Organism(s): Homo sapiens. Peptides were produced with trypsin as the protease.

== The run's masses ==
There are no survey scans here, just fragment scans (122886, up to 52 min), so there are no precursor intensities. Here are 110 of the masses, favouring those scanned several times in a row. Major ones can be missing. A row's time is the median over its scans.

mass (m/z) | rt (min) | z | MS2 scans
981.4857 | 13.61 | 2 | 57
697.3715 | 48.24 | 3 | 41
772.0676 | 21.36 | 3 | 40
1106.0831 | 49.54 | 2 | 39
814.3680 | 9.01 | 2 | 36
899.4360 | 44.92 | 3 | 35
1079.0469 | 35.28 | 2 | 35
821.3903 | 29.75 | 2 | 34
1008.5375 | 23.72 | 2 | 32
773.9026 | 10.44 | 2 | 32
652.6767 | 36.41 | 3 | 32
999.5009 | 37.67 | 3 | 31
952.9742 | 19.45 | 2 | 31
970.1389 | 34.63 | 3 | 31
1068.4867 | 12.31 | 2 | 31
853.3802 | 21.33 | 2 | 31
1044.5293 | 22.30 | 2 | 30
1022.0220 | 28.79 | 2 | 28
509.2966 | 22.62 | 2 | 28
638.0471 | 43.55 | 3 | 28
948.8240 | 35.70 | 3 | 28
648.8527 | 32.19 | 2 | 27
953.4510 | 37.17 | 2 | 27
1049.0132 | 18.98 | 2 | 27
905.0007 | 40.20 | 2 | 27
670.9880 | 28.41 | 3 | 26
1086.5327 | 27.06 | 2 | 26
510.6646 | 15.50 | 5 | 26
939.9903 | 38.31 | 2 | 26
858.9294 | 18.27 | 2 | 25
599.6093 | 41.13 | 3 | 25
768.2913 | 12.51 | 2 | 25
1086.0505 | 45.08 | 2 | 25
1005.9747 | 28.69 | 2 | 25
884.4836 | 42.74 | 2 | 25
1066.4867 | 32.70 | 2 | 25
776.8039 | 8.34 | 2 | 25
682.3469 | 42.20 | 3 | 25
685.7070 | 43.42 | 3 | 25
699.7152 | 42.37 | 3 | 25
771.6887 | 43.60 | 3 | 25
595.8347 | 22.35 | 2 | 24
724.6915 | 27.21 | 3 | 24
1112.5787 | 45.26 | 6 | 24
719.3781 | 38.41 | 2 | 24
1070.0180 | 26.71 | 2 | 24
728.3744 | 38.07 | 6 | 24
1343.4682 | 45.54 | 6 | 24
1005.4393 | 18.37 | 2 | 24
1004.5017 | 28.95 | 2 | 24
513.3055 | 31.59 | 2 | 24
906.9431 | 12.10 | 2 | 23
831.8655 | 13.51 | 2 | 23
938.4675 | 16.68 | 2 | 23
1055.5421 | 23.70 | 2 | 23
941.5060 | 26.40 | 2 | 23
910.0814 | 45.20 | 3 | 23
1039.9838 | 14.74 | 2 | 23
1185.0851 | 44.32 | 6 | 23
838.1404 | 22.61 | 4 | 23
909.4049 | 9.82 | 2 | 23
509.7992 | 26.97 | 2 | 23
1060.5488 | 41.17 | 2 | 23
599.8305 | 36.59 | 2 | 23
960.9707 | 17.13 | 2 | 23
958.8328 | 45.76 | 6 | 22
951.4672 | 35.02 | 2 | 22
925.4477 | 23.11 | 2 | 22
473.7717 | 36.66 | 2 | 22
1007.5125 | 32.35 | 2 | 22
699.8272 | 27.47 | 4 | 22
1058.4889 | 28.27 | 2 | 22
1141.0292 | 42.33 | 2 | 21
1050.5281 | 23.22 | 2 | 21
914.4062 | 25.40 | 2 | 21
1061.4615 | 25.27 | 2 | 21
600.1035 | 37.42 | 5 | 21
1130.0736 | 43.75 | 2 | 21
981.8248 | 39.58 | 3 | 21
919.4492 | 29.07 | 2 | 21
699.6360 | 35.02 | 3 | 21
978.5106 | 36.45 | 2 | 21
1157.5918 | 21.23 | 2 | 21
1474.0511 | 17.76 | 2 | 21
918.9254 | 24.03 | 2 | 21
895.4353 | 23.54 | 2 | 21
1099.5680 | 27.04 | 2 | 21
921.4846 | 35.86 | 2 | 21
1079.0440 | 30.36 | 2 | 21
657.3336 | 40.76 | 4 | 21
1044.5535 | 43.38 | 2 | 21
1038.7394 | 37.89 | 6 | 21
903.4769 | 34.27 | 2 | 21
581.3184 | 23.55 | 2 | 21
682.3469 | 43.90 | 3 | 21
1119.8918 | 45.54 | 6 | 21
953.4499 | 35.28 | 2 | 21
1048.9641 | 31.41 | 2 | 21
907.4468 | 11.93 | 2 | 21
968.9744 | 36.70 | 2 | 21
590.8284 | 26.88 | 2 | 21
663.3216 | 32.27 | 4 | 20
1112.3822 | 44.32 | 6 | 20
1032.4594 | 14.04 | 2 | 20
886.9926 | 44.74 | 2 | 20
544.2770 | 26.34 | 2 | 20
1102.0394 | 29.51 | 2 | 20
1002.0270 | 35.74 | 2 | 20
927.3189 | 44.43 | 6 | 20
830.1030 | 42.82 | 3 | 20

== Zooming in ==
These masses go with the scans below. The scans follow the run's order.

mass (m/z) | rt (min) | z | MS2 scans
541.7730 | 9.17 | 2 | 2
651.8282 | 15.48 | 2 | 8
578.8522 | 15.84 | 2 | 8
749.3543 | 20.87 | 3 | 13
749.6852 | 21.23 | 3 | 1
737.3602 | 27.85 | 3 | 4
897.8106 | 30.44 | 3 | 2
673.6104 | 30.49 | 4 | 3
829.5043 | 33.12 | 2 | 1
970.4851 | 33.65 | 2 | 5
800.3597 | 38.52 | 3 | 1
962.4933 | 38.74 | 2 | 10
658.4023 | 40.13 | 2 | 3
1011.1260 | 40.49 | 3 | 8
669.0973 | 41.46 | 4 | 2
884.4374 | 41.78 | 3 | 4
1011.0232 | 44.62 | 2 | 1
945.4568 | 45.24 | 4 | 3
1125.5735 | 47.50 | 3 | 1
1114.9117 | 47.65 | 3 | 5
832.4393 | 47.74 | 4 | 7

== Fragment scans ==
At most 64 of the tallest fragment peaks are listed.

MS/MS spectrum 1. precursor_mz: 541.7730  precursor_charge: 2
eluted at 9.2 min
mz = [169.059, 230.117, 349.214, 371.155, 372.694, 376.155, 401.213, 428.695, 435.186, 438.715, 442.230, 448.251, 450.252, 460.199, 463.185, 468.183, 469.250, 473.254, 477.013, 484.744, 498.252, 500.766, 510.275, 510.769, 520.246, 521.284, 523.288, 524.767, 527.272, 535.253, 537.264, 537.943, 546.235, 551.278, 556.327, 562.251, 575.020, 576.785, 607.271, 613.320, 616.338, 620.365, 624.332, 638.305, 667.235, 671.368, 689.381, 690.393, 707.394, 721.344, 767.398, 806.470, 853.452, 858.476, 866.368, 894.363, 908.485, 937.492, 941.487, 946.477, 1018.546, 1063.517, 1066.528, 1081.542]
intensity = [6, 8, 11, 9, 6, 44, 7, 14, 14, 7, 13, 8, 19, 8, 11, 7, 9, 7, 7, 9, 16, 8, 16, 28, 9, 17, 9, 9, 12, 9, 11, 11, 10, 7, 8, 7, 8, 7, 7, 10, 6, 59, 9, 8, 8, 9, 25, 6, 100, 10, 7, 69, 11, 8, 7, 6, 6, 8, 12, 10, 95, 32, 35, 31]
Assigned peaks: 349.214 -> y3; 376.155 -> b3; 450.252 -> y4; 463.185 -> b4; 521.284 -> y5; 562.251 -> b5; 620.365 -> y6; 689.381 -> y7-H2O; 707.394 -> y7; 806.470 -> y8
First choice: M[Oxidation]EVSVATTTK 99%

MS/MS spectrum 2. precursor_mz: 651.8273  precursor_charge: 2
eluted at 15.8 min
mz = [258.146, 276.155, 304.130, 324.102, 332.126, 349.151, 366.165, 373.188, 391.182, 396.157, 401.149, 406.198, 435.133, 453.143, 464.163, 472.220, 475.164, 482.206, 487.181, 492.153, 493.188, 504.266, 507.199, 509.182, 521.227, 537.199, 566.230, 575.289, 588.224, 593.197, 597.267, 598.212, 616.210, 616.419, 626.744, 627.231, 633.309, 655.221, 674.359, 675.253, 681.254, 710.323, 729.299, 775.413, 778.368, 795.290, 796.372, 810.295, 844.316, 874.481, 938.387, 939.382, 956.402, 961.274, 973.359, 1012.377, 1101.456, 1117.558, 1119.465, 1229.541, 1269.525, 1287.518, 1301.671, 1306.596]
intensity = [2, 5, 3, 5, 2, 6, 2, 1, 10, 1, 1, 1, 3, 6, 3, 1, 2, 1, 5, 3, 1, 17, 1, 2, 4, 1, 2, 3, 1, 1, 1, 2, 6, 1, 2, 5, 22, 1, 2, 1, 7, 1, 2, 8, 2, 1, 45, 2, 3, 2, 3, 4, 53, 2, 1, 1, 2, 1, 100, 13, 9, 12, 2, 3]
Assigned peaks: 504.266 -> y4; 575.289 -> y5; 674.359 -> y6; 775.413 -> y7; 874.481 -> y8; 1117.558 -> y10
First choice: GQDQVTVAMTPR 75%

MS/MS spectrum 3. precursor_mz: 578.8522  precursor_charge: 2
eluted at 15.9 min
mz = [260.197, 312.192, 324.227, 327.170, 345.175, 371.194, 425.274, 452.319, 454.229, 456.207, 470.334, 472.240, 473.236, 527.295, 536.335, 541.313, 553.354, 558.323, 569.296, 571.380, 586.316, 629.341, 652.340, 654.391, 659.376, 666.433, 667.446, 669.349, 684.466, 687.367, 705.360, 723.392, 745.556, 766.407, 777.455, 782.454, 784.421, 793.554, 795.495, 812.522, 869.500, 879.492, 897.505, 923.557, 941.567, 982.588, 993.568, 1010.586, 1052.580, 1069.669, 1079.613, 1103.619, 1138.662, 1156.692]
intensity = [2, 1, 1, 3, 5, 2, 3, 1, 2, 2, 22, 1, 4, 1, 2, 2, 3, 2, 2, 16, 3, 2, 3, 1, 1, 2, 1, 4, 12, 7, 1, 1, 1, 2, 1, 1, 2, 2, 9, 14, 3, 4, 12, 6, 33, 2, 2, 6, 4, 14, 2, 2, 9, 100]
Assigned peaks: 260.197 -> y2; 312.192 -> int. LTP; 324.227 -> int. PLI; 327.170 -> b3-H2O; 345.175 -> b3; 371.194 -> int. EQL; 425.274 -> int. LTPL; 456.207 -> b4-NH3; 470.334 -> y4; 472.240 -> int. EQLT; 473.236 -> b4; 558.323 -> a5; 569.296 -> b5-NH3; 571.380 -> y5; 586.316 -> b5; 659.376 -> a6; 667.446 -> y6-NH3; 684.466 -> y6; 687.367 -> b6; 766.407 -> b7-H2O; 784.421 -> b7; 795.495 -> y7-NH3; 812.522 -> y7; 879.492 -> b8-H2O; 897.505 -> b8; 923.557 -> y8-H2O; 941.567 -> y8; 982.588 -> a9; 993.568 -> b9-NH3; 1010.586 -> b9; 1069.669 -> y9; 1156.692 -> precursor
First choice: SKEQLTPLIK 99%

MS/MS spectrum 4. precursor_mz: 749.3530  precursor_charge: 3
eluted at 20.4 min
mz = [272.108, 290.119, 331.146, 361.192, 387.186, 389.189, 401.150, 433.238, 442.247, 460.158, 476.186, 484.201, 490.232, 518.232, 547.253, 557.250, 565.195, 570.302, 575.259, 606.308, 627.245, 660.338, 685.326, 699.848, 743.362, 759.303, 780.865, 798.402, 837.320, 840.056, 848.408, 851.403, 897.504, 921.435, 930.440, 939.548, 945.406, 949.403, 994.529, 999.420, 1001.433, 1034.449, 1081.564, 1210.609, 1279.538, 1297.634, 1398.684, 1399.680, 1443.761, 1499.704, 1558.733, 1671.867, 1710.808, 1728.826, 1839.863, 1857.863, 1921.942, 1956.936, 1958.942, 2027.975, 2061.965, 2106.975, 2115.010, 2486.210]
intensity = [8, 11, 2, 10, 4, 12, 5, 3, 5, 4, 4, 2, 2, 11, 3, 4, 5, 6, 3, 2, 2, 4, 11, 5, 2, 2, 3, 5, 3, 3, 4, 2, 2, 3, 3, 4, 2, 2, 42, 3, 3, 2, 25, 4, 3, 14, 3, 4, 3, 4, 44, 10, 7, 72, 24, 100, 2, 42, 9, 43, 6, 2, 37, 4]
Assigned peaks: 272.108 -> b3-H2O; 290.119 -> b3; 331.146 -> int. GIC[Carbamidomethyl]; 361.192 -> a4; 387.186 -> int. SAVE; 389.189 -> b4; 433.238 -> y4; 490.232 -> a5; 518.232 -> b5; 547.253 -> a6; 570.302 -> y5; 575.259 -> b6; 685.326 -> y6; 699.848 -> y13++; 743.362 -> precursor-H2O+++; 798.402 -> y7; 949.403 -> b9; 994.529 -> y9; 1081.564 -> y10; 1210.609 -> y11; 1297.634 -> y12; 1398.684 -> y13; 1399.680 -> y13 iso1; 1558.733 -> y14; 1710.808 -> y16-H2O; 1728.826 -> y16; 1839.863 -> y17-H2O; 1857.863 -> y17; 1956.936 -> y18; 2027.975 -> y19; 2115.010 -> y20
First choice: MSAVEGIC[Carbamidomethyl]TSESPVIDHQGTK 99%

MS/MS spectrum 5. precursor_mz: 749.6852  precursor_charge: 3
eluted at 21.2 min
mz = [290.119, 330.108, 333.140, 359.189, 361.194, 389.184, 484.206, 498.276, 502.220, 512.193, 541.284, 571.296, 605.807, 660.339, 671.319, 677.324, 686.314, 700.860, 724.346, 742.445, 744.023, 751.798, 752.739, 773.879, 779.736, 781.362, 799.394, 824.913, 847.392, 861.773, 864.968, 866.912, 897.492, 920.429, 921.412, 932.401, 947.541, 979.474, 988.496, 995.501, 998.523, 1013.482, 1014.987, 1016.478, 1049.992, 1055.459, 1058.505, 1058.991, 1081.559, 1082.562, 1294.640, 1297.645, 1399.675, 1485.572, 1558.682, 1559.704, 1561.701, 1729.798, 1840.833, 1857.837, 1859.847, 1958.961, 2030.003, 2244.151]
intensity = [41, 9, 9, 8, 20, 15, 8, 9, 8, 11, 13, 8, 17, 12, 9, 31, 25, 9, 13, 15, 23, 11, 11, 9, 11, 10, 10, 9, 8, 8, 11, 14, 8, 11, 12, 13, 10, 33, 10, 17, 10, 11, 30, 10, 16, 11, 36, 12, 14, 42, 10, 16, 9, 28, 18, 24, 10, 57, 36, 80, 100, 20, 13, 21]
Relative to scan 4, the neutral mass is about 1.00 Da heavier. Recurring here: scan 4's b3 and b4. Moved by the same mass: scan 4's y6 to 686.314, y7 to 799.394, y10 to 1082.562, y13 to 1399.675, y14 to 1559.704.
Assigned peaks: 290.119 -> b3; 361.194 -> a4; 389.184 -> b4; 686.314 -> y6; 799.394 -> y7; 921.412 -> y17-NH3++; 979.474 -> y18++; 995.501 -> y9; 1014.987 -> y19++; 1049.992 -> y20-NH3++; 1058.505 -> y20++; 1082.562 -> y10; 1399.675 -> y13; 1559.704 -> y14; 1561.701 -> b15; 1729.798 -> y16; 1840.833 -> y17-H2O
First choice: MSAVEGIC[Carbamidomethyl]TSESPVIDHQ[Deamidated]GTK 85%

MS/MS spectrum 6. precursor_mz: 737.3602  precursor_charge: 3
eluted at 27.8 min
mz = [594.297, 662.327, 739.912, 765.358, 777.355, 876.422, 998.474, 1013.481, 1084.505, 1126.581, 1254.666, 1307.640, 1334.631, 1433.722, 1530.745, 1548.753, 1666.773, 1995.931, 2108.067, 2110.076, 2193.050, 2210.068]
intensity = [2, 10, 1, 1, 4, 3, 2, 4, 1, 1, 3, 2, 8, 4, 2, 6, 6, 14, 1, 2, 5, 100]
Assigned peaks: 662.327 -> y5; 765.358 -> y12++; 777.355 -> y6; 876.422 -> y7; 998.474 -> y16++; 1013.481 -> y8; 1084.505 -> b9; 1126.581 -> y9; 1254.666 -> y10; 1433.722 -> b12; 1530.745 -> b13-H2O; 1548.753 -> b13; 1666.773 -> y13; 1995.931 -> y16; 2210.068 -> precursor
First choice: TLSELHC[Carbamidomethyl]DKLHVDPENFR 99%

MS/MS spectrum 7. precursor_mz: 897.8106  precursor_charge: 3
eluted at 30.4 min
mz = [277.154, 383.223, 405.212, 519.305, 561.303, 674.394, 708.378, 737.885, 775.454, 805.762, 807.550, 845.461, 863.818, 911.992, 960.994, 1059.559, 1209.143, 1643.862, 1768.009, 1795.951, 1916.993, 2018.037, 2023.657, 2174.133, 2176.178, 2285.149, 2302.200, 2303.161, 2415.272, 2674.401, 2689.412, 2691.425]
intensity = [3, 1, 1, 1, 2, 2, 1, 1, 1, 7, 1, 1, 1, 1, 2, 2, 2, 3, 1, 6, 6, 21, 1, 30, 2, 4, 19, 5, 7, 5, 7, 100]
Assigned peaks: 277.154 -> b2; 674.394 -> b6; 805.762 -> y22+++; 1643.862 -> y15; 1916.993 -> y17; 2018.037 -> y18; 2174.133 -> y20; 2285.149 -> y21-NH3; 2302.200 -> y21; 2415.272 -> y22; 2691.425 -> precursor
First choice: YILQGVTSWGLGC[Carbamidomethyl]ARPNKPGVYVR 90%

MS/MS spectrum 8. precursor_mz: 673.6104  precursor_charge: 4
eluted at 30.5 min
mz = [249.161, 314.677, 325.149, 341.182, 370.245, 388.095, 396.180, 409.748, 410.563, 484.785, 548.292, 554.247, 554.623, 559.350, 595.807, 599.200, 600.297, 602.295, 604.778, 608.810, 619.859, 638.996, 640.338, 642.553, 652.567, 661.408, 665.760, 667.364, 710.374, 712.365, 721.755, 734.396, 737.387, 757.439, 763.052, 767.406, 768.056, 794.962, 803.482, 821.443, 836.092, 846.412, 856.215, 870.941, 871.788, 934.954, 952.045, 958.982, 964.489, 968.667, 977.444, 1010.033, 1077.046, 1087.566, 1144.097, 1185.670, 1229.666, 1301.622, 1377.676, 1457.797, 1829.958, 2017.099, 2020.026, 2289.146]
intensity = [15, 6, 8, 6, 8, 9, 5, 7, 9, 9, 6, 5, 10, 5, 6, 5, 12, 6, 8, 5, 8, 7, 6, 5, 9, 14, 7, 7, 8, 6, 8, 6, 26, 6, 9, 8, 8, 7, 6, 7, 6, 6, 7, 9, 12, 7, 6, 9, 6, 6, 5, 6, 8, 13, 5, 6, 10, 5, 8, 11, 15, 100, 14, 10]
Assigned peaks: 249.161 -> a2; 409.748 -> y7++; 737.387 -> y13++; 757.439 -> b7-H2O; 768.056 -> y21+++; 958.982 -> y17++; 1087.566 -> y20++; 1185.670 -> y10; 1829.958 -> y16
First choice: YILQGVTSWGLGC[Carbamidomethyl]ARPNKPGVYVR 90%

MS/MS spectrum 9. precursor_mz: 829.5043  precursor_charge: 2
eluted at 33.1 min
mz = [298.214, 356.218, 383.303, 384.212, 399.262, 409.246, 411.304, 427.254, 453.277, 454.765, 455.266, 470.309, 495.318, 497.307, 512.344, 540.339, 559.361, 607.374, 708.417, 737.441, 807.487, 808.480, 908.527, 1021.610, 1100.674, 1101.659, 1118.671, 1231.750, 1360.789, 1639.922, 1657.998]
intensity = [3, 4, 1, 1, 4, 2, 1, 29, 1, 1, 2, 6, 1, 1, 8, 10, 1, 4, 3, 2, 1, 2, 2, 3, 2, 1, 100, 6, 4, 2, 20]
Assigned peaks: 298.214 -> b3; 356.218 -> int. LLE; 399.262 -> a4; 409.246 -> b4-H2O; 427.254 -> b4; 453.277 -> y4-NH3; 454.765 -> y8++; 470.309 -> y4; 512.344 -> a5; 540.339 -> b5; 607.374 -> y5; 708.417 -> y6; 737.441 -> y13++; 807.487 -> y7; 908.527 -> y8; 1021.610 -> y9; 1100.674 -> y10-H2O; 1101.659 -> y10-NH3; 1118.671 -> y10; 1231.750 -> y11; 1360.789 -> y12; 1657.998 -> precursor
First choice: ALLEIPLTVTHPVVR 99%

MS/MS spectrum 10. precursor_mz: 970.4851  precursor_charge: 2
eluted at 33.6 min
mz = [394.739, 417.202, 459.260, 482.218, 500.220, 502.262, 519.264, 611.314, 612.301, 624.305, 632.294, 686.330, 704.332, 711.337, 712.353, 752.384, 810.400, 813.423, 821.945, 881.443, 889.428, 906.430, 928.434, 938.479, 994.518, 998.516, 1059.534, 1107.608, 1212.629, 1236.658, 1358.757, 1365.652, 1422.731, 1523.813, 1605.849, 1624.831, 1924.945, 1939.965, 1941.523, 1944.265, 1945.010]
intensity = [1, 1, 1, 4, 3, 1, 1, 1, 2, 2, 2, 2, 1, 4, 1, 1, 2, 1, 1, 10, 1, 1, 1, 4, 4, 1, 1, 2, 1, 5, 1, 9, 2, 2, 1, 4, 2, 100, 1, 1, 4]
Assigned peaks: 417.202 -> b4; 459.260 -> y4-H2O; 624.305 -> y5; 704.332 -> b6; 711.337 -> y6; 810.400 -> y7; 881.443 -> y8; 928.434 -> b8-H2O; 994.518 -> y9; 1059.534 -> b9; 1107.608 -> y10; 1236.658 -> y11; 1422.731 -> y12; 1624.831 -> y14; 1939.965 -> precursor
First choice: DSITTWEILAVSM[Oxidation]SDKK 99%

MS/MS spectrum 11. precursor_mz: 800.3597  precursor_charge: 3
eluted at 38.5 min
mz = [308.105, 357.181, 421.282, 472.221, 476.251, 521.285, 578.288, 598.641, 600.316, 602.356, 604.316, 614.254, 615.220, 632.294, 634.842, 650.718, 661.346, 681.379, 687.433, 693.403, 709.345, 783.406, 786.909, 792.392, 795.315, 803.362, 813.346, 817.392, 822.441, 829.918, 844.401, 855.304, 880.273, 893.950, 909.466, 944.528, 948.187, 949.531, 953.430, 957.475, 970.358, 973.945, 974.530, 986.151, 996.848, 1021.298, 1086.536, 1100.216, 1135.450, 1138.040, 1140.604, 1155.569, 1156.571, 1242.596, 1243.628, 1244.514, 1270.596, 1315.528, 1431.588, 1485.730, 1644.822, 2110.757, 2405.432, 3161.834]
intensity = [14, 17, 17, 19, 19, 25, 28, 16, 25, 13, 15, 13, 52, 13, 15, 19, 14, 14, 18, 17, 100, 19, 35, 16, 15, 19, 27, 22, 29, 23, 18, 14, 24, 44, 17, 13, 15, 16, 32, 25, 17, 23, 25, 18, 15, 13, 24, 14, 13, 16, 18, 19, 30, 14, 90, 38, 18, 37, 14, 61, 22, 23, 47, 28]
Assigned peaks: 476.251 -> y8-H2O++; 578.288 -> y10++; 604.316 -> y5-H2O; 615.220 -> b5; 634.842 -> y11++; 709.345 -> y6; 795.315 -> b7-H2O; 822.441 -> y7; 844.401 -> y15++; 1155.569 -> y10; 1244.514 -> b11; 1315.528 -> b12; 1485.730 -> y13
First choice: FGSYC[Carbamidomethyl]PTTC[Carbamidomethyl]GIADFLST[Dehydrated]YQTK 10% / FGSYC[Carbamidomethyl]PTTC[Carbamidomethyl]GIADFLSTYQT[Dehydrated]K 10% / FGSYC[Carbamidomethyl]PTTC[Carbamidomethyl]GIADFLS[Dehydrated]TYQTK 5%

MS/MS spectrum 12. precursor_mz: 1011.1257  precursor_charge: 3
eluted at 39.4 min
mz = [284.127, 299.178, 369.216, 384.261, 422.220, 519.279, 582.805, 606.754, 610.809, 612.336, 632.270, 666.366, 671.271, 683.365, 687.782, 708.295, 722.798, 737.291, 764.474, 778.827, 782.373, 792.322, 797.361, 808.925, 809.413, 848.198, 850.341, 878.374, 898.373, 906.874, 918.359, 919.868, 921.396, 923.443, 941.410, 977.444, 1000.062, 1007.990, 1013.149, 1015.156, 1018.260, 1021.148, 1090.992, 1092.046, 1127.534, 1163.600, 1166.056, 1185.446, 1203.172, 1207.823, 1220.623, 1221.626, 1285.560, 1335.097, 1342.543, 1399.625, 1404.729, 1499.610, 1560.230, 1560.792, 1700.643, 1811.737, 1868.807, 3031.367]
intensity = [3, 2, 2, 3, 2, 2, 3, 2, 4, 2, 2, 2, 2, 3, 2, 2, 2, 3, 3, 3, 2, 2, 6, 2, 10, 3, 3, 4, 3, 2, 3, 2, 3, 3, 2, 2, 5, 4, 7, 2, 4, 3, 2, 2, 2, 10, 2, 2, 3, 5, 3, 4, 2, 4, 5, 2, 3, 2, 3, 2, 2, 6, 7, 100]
Assigned peaks: no ion series assigned
First choice: no confident match

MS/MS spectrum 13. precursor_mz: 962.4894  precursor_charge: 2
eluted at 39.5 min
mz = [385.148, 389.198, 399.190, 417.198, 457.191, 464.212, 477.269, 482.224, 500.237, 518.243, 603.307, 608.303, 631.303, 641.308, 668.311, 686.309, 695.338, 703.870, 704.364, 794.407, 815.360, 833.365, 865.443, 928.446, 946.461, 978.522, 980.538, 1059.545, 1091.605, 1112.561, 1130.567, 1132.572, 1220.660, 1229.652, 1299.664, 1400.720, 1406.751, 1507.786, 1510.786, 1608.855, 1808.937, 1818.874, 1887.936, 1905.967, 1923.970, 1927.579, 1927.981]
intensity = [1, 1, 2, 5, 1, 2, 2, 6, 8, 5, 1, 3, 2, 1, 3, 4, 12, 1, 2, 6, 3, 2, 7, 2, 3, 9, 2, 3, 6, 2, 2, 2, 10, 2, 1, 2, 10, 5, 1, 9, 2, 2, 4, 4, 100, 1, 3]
Against scan 10, the neutral mass is about 15.99 Da lighter. The peaks in common include scan 10's b4 and b9. Moved by the same mass: that scan's y5 to 608.303, y6 to 695.338, y7 to 794.407, y8 to 865.443, y9 to 978.522.
Assigned peaks: 399.190 -> b4-H2O; 417.198 -> b4; 477.269 -> y4; 500.237 -> b5-H2O; 518.243 -> b5; 608.303 -> y5; 686.309 -> b6-H2O; 695.338 -> y6; 703.870 -> y12++; 794.407 -> y7; 815.360 -> b7-H2O; 833.365 -> b7; 865.443 -> y8; 928.446 -> b8-H2O; 946.461 -> b8; 978.522 -> y9; 1059.545 -> b9; 1091.605 -> y10; 1112.561 -> b10-H2O; 1130.567 -> b10; 1220.660 -> y11; 1229.652 -> b11; 1406.751 -> y12; 1507.786 -> y13; 1608.855 -> y14; 1808.937 -> y16; 1923.970 -> precursor
First choice: DSITTWEILAVSMSDKK 99%

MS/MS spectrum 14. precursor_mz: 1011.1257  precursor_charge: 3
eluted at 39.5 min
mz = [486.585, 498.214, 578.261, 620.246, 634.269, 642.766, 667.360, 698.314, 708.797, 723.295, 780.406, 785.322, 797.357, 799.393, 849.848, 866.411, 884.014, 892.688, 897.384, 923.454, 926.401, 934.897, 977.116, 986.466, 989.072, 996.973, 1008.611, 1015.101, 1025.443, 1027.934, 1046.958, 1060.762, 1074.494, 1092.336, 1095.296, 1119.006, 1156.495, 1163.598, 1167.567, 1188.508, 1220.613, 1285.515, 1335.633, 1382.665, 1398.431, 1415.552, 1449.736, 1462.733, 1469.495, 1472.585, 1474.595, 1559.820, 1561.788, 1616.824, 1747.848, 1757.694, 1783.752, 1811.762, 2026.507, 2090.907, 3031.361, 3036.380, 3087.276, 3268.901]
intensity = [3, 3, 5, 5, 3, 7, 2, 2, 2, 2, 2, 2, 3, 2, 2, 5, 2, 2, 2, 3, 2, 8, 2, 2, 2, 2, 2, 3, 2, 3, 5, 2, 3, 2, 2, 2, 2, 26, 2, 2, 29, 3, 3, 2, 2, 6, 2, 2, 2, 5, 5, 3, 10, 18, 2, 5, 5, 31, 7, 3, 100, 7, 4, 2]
Assigned peaks: 498.214 -> b4; 642.766 -> b11++; 667.360 -> y12++; 797.357 -> b7; 849.848 -> b15++; 897.384 -> b16-H2O++; 923.454 -> y8; 926.401 -> b8; 1167.567 -> y21++; 1220.613 -> y11; 1415.552 -> b12; 1616.824 -> y15; 1747.848 -> y16; 1811.762 -> b16; 2090.907 -> b19-H2O; 3031.361 -> precursor
First choice: SHC[Carbamidomethyl]IAEVENDEMPADLPSLAAD[Carbamidomethyl]FVESK 15% / SHC[Carbamidomethyl]IAEVENDEMPADLPSLAADFVE[Carbamidomethyl]SK 15% / SHC[Carbamidomethyl]IAEVENDEM[Carbamidomethyl]PADLPSLAADFVESK 5%

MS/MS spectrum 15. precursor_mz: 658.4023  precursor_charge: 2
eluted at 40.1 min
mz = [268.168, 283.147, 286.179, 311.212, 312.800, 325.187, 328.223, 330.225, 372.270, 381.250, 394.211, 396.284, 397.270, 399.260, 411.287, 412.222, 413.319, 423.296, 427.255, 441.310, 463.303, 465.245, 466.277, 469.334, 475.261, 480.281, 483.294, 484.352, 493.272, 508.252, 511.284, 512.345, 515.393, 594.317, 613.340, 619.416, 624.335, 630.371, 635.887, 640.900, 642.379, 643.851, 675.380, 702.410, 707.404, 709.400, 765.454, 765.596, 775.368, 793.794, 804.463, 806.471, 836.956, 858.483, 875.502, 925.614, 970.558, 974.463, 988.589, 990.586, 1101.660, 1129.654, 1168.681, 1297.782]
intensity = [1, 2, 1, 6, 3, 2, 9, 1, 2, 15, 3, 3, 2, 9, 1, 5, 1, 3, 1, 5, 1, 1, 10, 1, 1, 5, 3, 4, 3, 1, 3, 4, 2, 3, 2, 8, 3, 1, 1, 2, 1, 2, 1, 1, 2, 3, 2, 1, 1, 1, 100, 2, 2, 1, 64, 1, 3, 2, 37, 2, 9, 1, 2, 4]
Assigned peaks: 325.187 -> int. PLN; 328.223 -> b3; 399.260 -> int. TLLA; 412.222 -> int. PLNS; 423.296 -> b4-H2O; 441.310 -> b4; 480.281 -> y4; 484.352 -> a5; 511.284 -> int. PLNSV; 512.345 -> b5; 594.317 -> y5; 707.404 -> y6; 804.463 -> y7; 858.483 -> y8-NH3; 875.502 -> y8; 970.558 -> y9-H2O; 988.589 -> y9; 1101.660 -> y10
First choice: LTLLAPLNSVFK 99%

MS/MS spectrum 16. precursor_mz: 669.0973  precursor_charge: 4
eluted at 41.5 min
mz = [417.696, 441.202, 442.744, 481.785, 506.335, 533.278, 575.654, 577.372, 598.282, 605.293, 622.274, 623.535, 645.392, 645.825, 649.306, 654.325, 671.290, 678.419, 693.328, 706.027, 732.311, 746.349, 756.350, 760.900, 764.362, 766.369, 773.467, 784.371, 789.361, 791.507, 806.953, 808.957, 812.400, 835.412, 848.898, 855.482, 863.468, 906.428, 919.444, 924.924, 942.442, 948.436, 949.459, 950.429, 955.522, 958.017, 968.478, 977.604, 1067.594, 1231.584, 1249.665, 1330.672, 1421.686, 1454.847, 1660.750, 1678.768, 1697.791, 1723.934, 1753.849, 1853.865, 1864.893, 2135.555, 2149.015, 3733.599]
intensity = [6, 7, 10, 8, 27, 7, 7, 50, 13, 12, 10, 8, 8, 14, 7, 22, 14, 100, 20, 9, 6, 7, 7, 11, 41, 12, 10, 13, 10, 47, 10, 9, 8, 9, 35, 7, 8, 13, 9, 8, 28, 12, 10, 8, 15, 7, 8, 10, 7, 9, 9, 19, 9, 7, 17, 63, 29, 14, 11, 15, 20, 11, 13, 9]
Assigned peaks: 441.202 -> b5-H2O; 506.335 -> y4; 577.372 -> y5; 622.274 -> b6; 678.419 -> y6; 693.328 -> b7; 746.349 -> b8-H2O; 764.362 -> b8; 789.361 -> b15-H2O++; 791.507 -> y7; 848.898 -> b16++; 950.429 -> b9; 955.522 -> y16++; 1421.686 -> b13; 1678.768 -> b16-H2O; 1723.934 -> y15; 1864.893 -> b17-H2O
First choice: KADGSYAAWLSRDSSTWLTAFVLK 90%

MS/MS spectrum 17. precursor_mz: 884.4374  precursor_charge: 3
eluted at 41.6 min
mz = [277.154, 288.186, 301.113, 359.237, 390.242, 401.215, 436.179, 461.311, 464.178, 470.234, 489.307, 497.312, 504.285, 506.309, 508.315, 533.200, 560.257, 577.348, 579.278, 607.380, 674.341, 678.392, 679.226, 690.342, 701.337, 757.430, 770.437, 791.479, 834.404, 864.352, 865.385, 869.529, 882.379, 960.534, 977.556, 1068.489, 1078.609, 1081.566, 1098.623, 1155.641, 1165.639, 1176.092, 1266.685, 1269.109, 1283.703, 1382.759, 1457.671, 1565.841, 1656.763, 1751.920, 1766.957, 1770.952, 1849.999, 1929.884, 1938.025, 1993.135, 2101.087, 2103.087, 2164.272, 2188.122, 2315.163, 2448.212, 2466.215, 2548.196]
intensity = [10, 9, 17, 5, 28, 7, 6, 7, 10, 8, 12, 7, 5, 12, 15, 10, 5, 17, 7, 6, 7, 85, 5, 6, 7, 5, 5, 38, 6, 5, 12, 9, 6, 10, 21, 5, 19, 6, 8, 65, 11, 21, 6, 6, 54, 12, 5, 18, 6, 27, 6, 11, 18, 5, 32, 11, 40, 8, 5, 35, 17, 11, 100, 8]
Assigned peaks: 301.113 -> b3; 359.237 -> y3; 464.178 -> b4; 506.309 -> y4; 533.200 -> b5-H2O; 577.348 -> y5; 678.392 -> y6; 791.479 -> y7; 960.534 -> y8-NH3; 977.556 -> y8; 1078.609 -> y9; 1165.639 -> y10; 1176.092 -> y21++; 1565.841 -> y15; 1751.920 -> y16; 1938.025 -> y18; 2101.087 -> y19; 2188.122 -> y20; 2448.212 -> y22-H2O; 2466.215 -> y22
First choice: NADYSYSVWKGGSASTWLTAFALR 99%

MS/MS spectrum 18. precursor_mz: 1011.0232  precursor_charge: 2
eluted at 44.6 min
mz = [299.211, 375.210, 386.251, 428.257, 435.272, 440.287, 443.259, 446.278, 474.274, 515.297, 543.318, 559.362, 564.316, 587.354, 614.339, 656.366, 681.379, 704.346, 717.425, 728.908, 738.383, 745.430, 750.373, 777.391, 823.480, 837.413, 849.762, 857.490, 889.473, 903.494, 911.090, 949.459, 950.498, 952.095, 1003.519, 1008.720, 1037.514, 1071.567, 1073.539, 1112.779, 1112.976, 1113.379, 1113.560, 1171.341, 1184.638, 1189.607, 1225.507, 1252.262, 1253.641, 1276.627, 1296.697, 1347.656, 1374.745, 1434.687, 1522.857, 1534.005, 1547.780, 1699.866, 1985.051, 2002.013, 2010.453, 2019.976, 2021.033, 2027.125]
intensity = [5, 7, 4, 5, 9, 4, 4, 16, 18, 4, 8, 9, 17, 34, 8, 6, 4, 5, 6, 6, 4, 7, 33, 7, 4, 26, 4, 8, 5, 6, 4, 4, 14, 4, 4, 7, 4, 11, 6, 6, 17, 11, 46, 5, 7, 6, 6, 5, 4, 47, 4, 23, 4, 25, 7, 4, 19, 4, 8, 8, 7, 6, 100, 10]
Assigned peaks: 435.272 -> y3; 446.278 -> a5; 474.274 -> b5; 559.362 -> a6; 564.316 -> y4; 587.354 -> b6; 745.430 -> b8; 750.373 -> y6; 837.413 -> y7; 950.498 -> y8; 1071.567 -> b10; 1113.560 -> y9; 1184.638 -> b11; 1276.627 -> y10; 1347.656 -> y11; 1434.687 -> y12; 1547.780 -> y13; 1699.866 -> b16; 2021.033 -> precursor
First choice: FVGGLLSAYYLSGEEIFR 99%

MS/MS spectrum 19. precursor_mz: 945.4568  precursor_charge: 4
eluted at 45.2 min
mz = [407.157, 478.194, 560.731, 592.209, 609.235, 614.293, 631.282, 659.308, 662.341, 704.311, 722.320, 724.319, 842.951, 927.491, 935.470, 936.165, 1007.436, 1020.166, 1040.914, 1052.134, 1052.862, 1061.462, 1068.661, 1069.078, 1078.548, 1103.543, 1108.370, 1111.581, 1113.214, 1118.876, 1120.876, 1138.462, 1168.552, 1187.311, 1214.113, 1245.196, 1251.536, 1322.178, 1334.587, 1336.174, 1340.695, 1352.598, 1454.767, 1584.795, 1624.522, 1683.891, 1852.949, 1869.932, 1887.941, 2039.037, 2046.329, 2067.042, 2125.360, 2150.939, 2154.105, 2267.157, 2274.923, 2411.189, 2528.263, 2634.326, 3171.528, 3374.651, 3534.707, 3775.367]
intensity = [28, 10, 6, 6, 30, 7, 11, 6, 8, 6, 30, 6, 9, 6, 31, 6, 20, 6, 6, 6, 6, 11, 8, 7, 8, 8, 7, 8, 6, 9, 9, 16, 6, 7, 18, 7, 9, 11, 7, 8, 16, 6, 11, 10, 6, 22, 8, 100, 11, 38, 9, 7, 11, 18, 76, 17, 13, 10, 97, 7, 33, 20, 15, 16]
Assigned peaks: 407.157 -> b3; 478.194 -> b4; 592.209 -> b5-NH3; 609.235 -> b5; 662.341 -> y11-NH3++; 704.311 -> b6-H2O; 722.320 -> b6; 935.470 -> y15++; 1007.436 -> b9; 1138.462 -> b10; 1214.113 -> y20++; 1251.536 -> b11; 1334.587 -> b12-H2O; 1340.695 -> y11; 1352.598 -> b12; 1683.891 -> y14; 1852.949 -> y15-NH3; 1869.932 -> y15; 2154.105 -> y18; 2267.157 -> y19; 2528.263 -> y21
First choice: NEYAMIGNNMITC[Carbamidomethyl]INGIWTELPMC[Carbamidomethyl]VATHQLKR 90%

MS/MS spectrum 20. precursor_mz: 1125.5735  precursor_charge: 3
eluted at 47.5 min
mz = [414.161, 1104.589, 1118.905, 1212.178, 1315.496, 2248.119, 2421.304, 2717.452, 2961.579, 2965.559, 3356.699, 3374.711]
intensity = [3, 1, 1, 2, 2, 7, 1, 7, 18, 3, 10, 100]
Assigned peaks: 414.161 -> b4; 2421.304 -> y21; 2717.452 -> y24; 2961.579 -> y26; 3374.711 -> precursor
First choice: NPSDPM[Oxidation]PQAPALW[Dioxidation]IETTAYALLHLLLHEGK 20% / NPSDP[Oxidation]MPQAPALW[Dioxidation]IETTAYALLHLLLHEGK 5%

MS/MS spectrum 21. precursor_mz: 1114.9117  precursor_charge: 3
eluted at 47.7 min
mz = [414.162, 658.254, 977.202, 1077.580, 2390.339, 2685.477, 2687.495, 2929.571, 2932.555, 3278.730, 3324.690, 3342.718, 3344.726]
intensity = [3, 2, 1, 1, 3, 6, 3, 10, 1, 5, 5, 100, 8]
Assigned peaks: 414.162 -> b4; 658.254 -> b6; 2685.477 -> y24; 2929.571 -> y26; 3342.718 -> precursor
First choice: NPSDPM[Oxidation]PQAPALWIETTAYALLHLLLHEGK 60%

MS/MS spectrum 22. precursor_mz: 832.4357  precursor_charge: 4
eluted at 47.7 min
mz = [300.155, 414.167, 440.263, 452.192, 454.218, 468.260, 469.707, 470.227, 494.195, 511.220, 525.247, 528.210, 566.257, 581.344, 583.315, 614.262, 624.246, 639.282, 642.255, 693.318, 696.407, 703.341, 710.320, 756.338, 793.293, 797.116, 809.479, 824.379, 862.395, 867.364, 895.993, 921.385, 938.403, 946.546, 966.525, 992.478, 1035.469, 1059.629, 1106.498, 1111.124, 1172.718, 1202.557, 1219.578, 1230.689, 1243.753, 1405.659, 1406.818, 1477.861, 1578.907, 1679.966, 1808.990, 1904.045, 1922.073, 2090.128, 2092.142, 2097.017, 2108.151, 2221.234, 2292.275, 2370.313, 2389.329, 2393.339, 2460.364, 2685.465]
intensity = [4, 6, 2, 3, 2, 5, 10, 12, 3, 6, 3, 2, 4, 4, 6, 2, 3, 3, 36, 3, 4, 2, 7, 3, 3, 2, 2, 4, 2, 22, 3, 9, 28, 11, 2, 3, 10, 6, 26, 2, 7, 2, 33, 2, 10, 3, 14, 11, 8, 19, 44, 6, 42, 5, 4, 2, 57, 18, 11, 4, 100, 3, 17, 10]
Assigned peaks: 414.167 -> b4; 468.260 -> int. PALW; 494.195 -> b5-NH3; 511.220 -> b5; 525.247 -> int. PMPQA; 528.210 -> int. PSDPM; 581.344 -> int. PALWI; 583.315 -> y5; 614.262 -> a6; 624.246 -> b6-H2O; 642.255 -> b6; 696.407 -> y6; 797.116 -> y21+++; 809.479 -> y7; 867.364 -> b8; 895.993 -> y16-H2O++; 921.385 -> b9-NH3; 938.403 -> b9; 946.546 -> y8; 1035.469 -> b10; 1059.629 -> y9; 1106.498 -> b11; 1111.124 -> y19++; 1172.718 -> y10; 1202.557 -> b12-NH3; 1219.578 -> b12; 1230.689 -> y22++; 1243.753 -> y11; 1405.659 -> b13; 1406.818 -> y12; 1477.861 -> y13; 1578.907 -> y14; 1679.966 -> y15; 1808.990 -> y16; 1904.045 -> y17-H2O; 1922.073 -> y17; 2090.128 -> y18-H2O; 2108.151 -> y18; 2221.234 -> y19; 2292.275 -> y20; 2389.329 -> y21; 2460.364 -> y22; 2685.465 -> y24
First choice: NPSDPMPQAPALWIETTAYALLHLLLHEGK 90% / PNSDPMPQAPALWIETTAYALLHLLLHEGK 5%

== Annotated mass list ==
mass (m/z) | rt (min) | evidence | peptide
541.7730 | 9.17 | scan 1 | M[Oxidation]EVSVATTTK
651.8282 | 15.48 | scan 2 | GQDQVTVAMTPR (uncertain)
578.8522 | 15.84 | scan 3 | SKEQLTPLIK
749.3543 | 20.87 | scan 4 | MSAVEGIC[Carbamidomethyl]TSESPVIDHQGTK
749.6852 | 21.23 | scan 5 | MSAVEGIC[Carbamidomethyl]TSESPVIDHQ[Deamidated]GTK
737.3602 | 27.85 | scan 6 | TLSELHC[Carbamidomethyl]DKLHVDPENFR
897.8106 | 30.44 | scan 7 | YILQGVTSWGLGC[Carbamidomethyl]ARPNKPGVYVR
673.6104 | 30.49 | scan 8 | YILQGVTSWGLGC[Carbamidomethyl]ARPNKPGVYVR
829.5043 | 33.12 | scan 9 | ALLEIPLTVTHPVVR
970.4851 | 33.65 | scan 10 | DSITTWEILAVSM[Oxidation]SDKK
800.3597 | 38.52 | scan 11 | FGSYC[Carbamidomethyl]PTTC[Carbamidomethyl]GIADFLST[Dehydrated]YQTK (only a guess)
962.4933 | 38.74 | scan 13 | DSITTWEILAVSMSDKK
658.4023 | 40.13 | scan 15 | LTLLAPLNSVFK
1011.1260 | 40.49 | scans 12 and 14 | SHC[Carbamidomethyl]IAEVENDEMPADLPSLAAD[Carbamidomethyl]FVESK (only a guess)
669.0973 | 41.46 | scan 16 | KADGSYAAWLSRDSSTWLTAFVLK
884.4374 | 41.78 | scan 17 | NADYSYSVWKGGSASTWLTAFALR
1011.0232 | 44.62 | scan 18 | FVGGLLSAYYLSGEEIFR
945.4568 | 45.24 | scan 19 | NEYAMIGNNMITC[Carbamidomethyl]INGIWTELPMC[Carbamidomethyl]VATHQLKR
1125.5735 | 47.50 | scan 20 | NPSDPM[Oxidation]PQAPALW[Dioxidation]IETTAYALLHLLLHEGK (only a guess)
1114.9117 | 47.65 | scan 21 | NPSDPM[Oxidation]PQAPALWIETTAYALLHLLLHEGK (uncertain)
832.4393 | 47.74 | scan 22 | NPSDPMPQAPALWIETTAYALLHLLLHEGK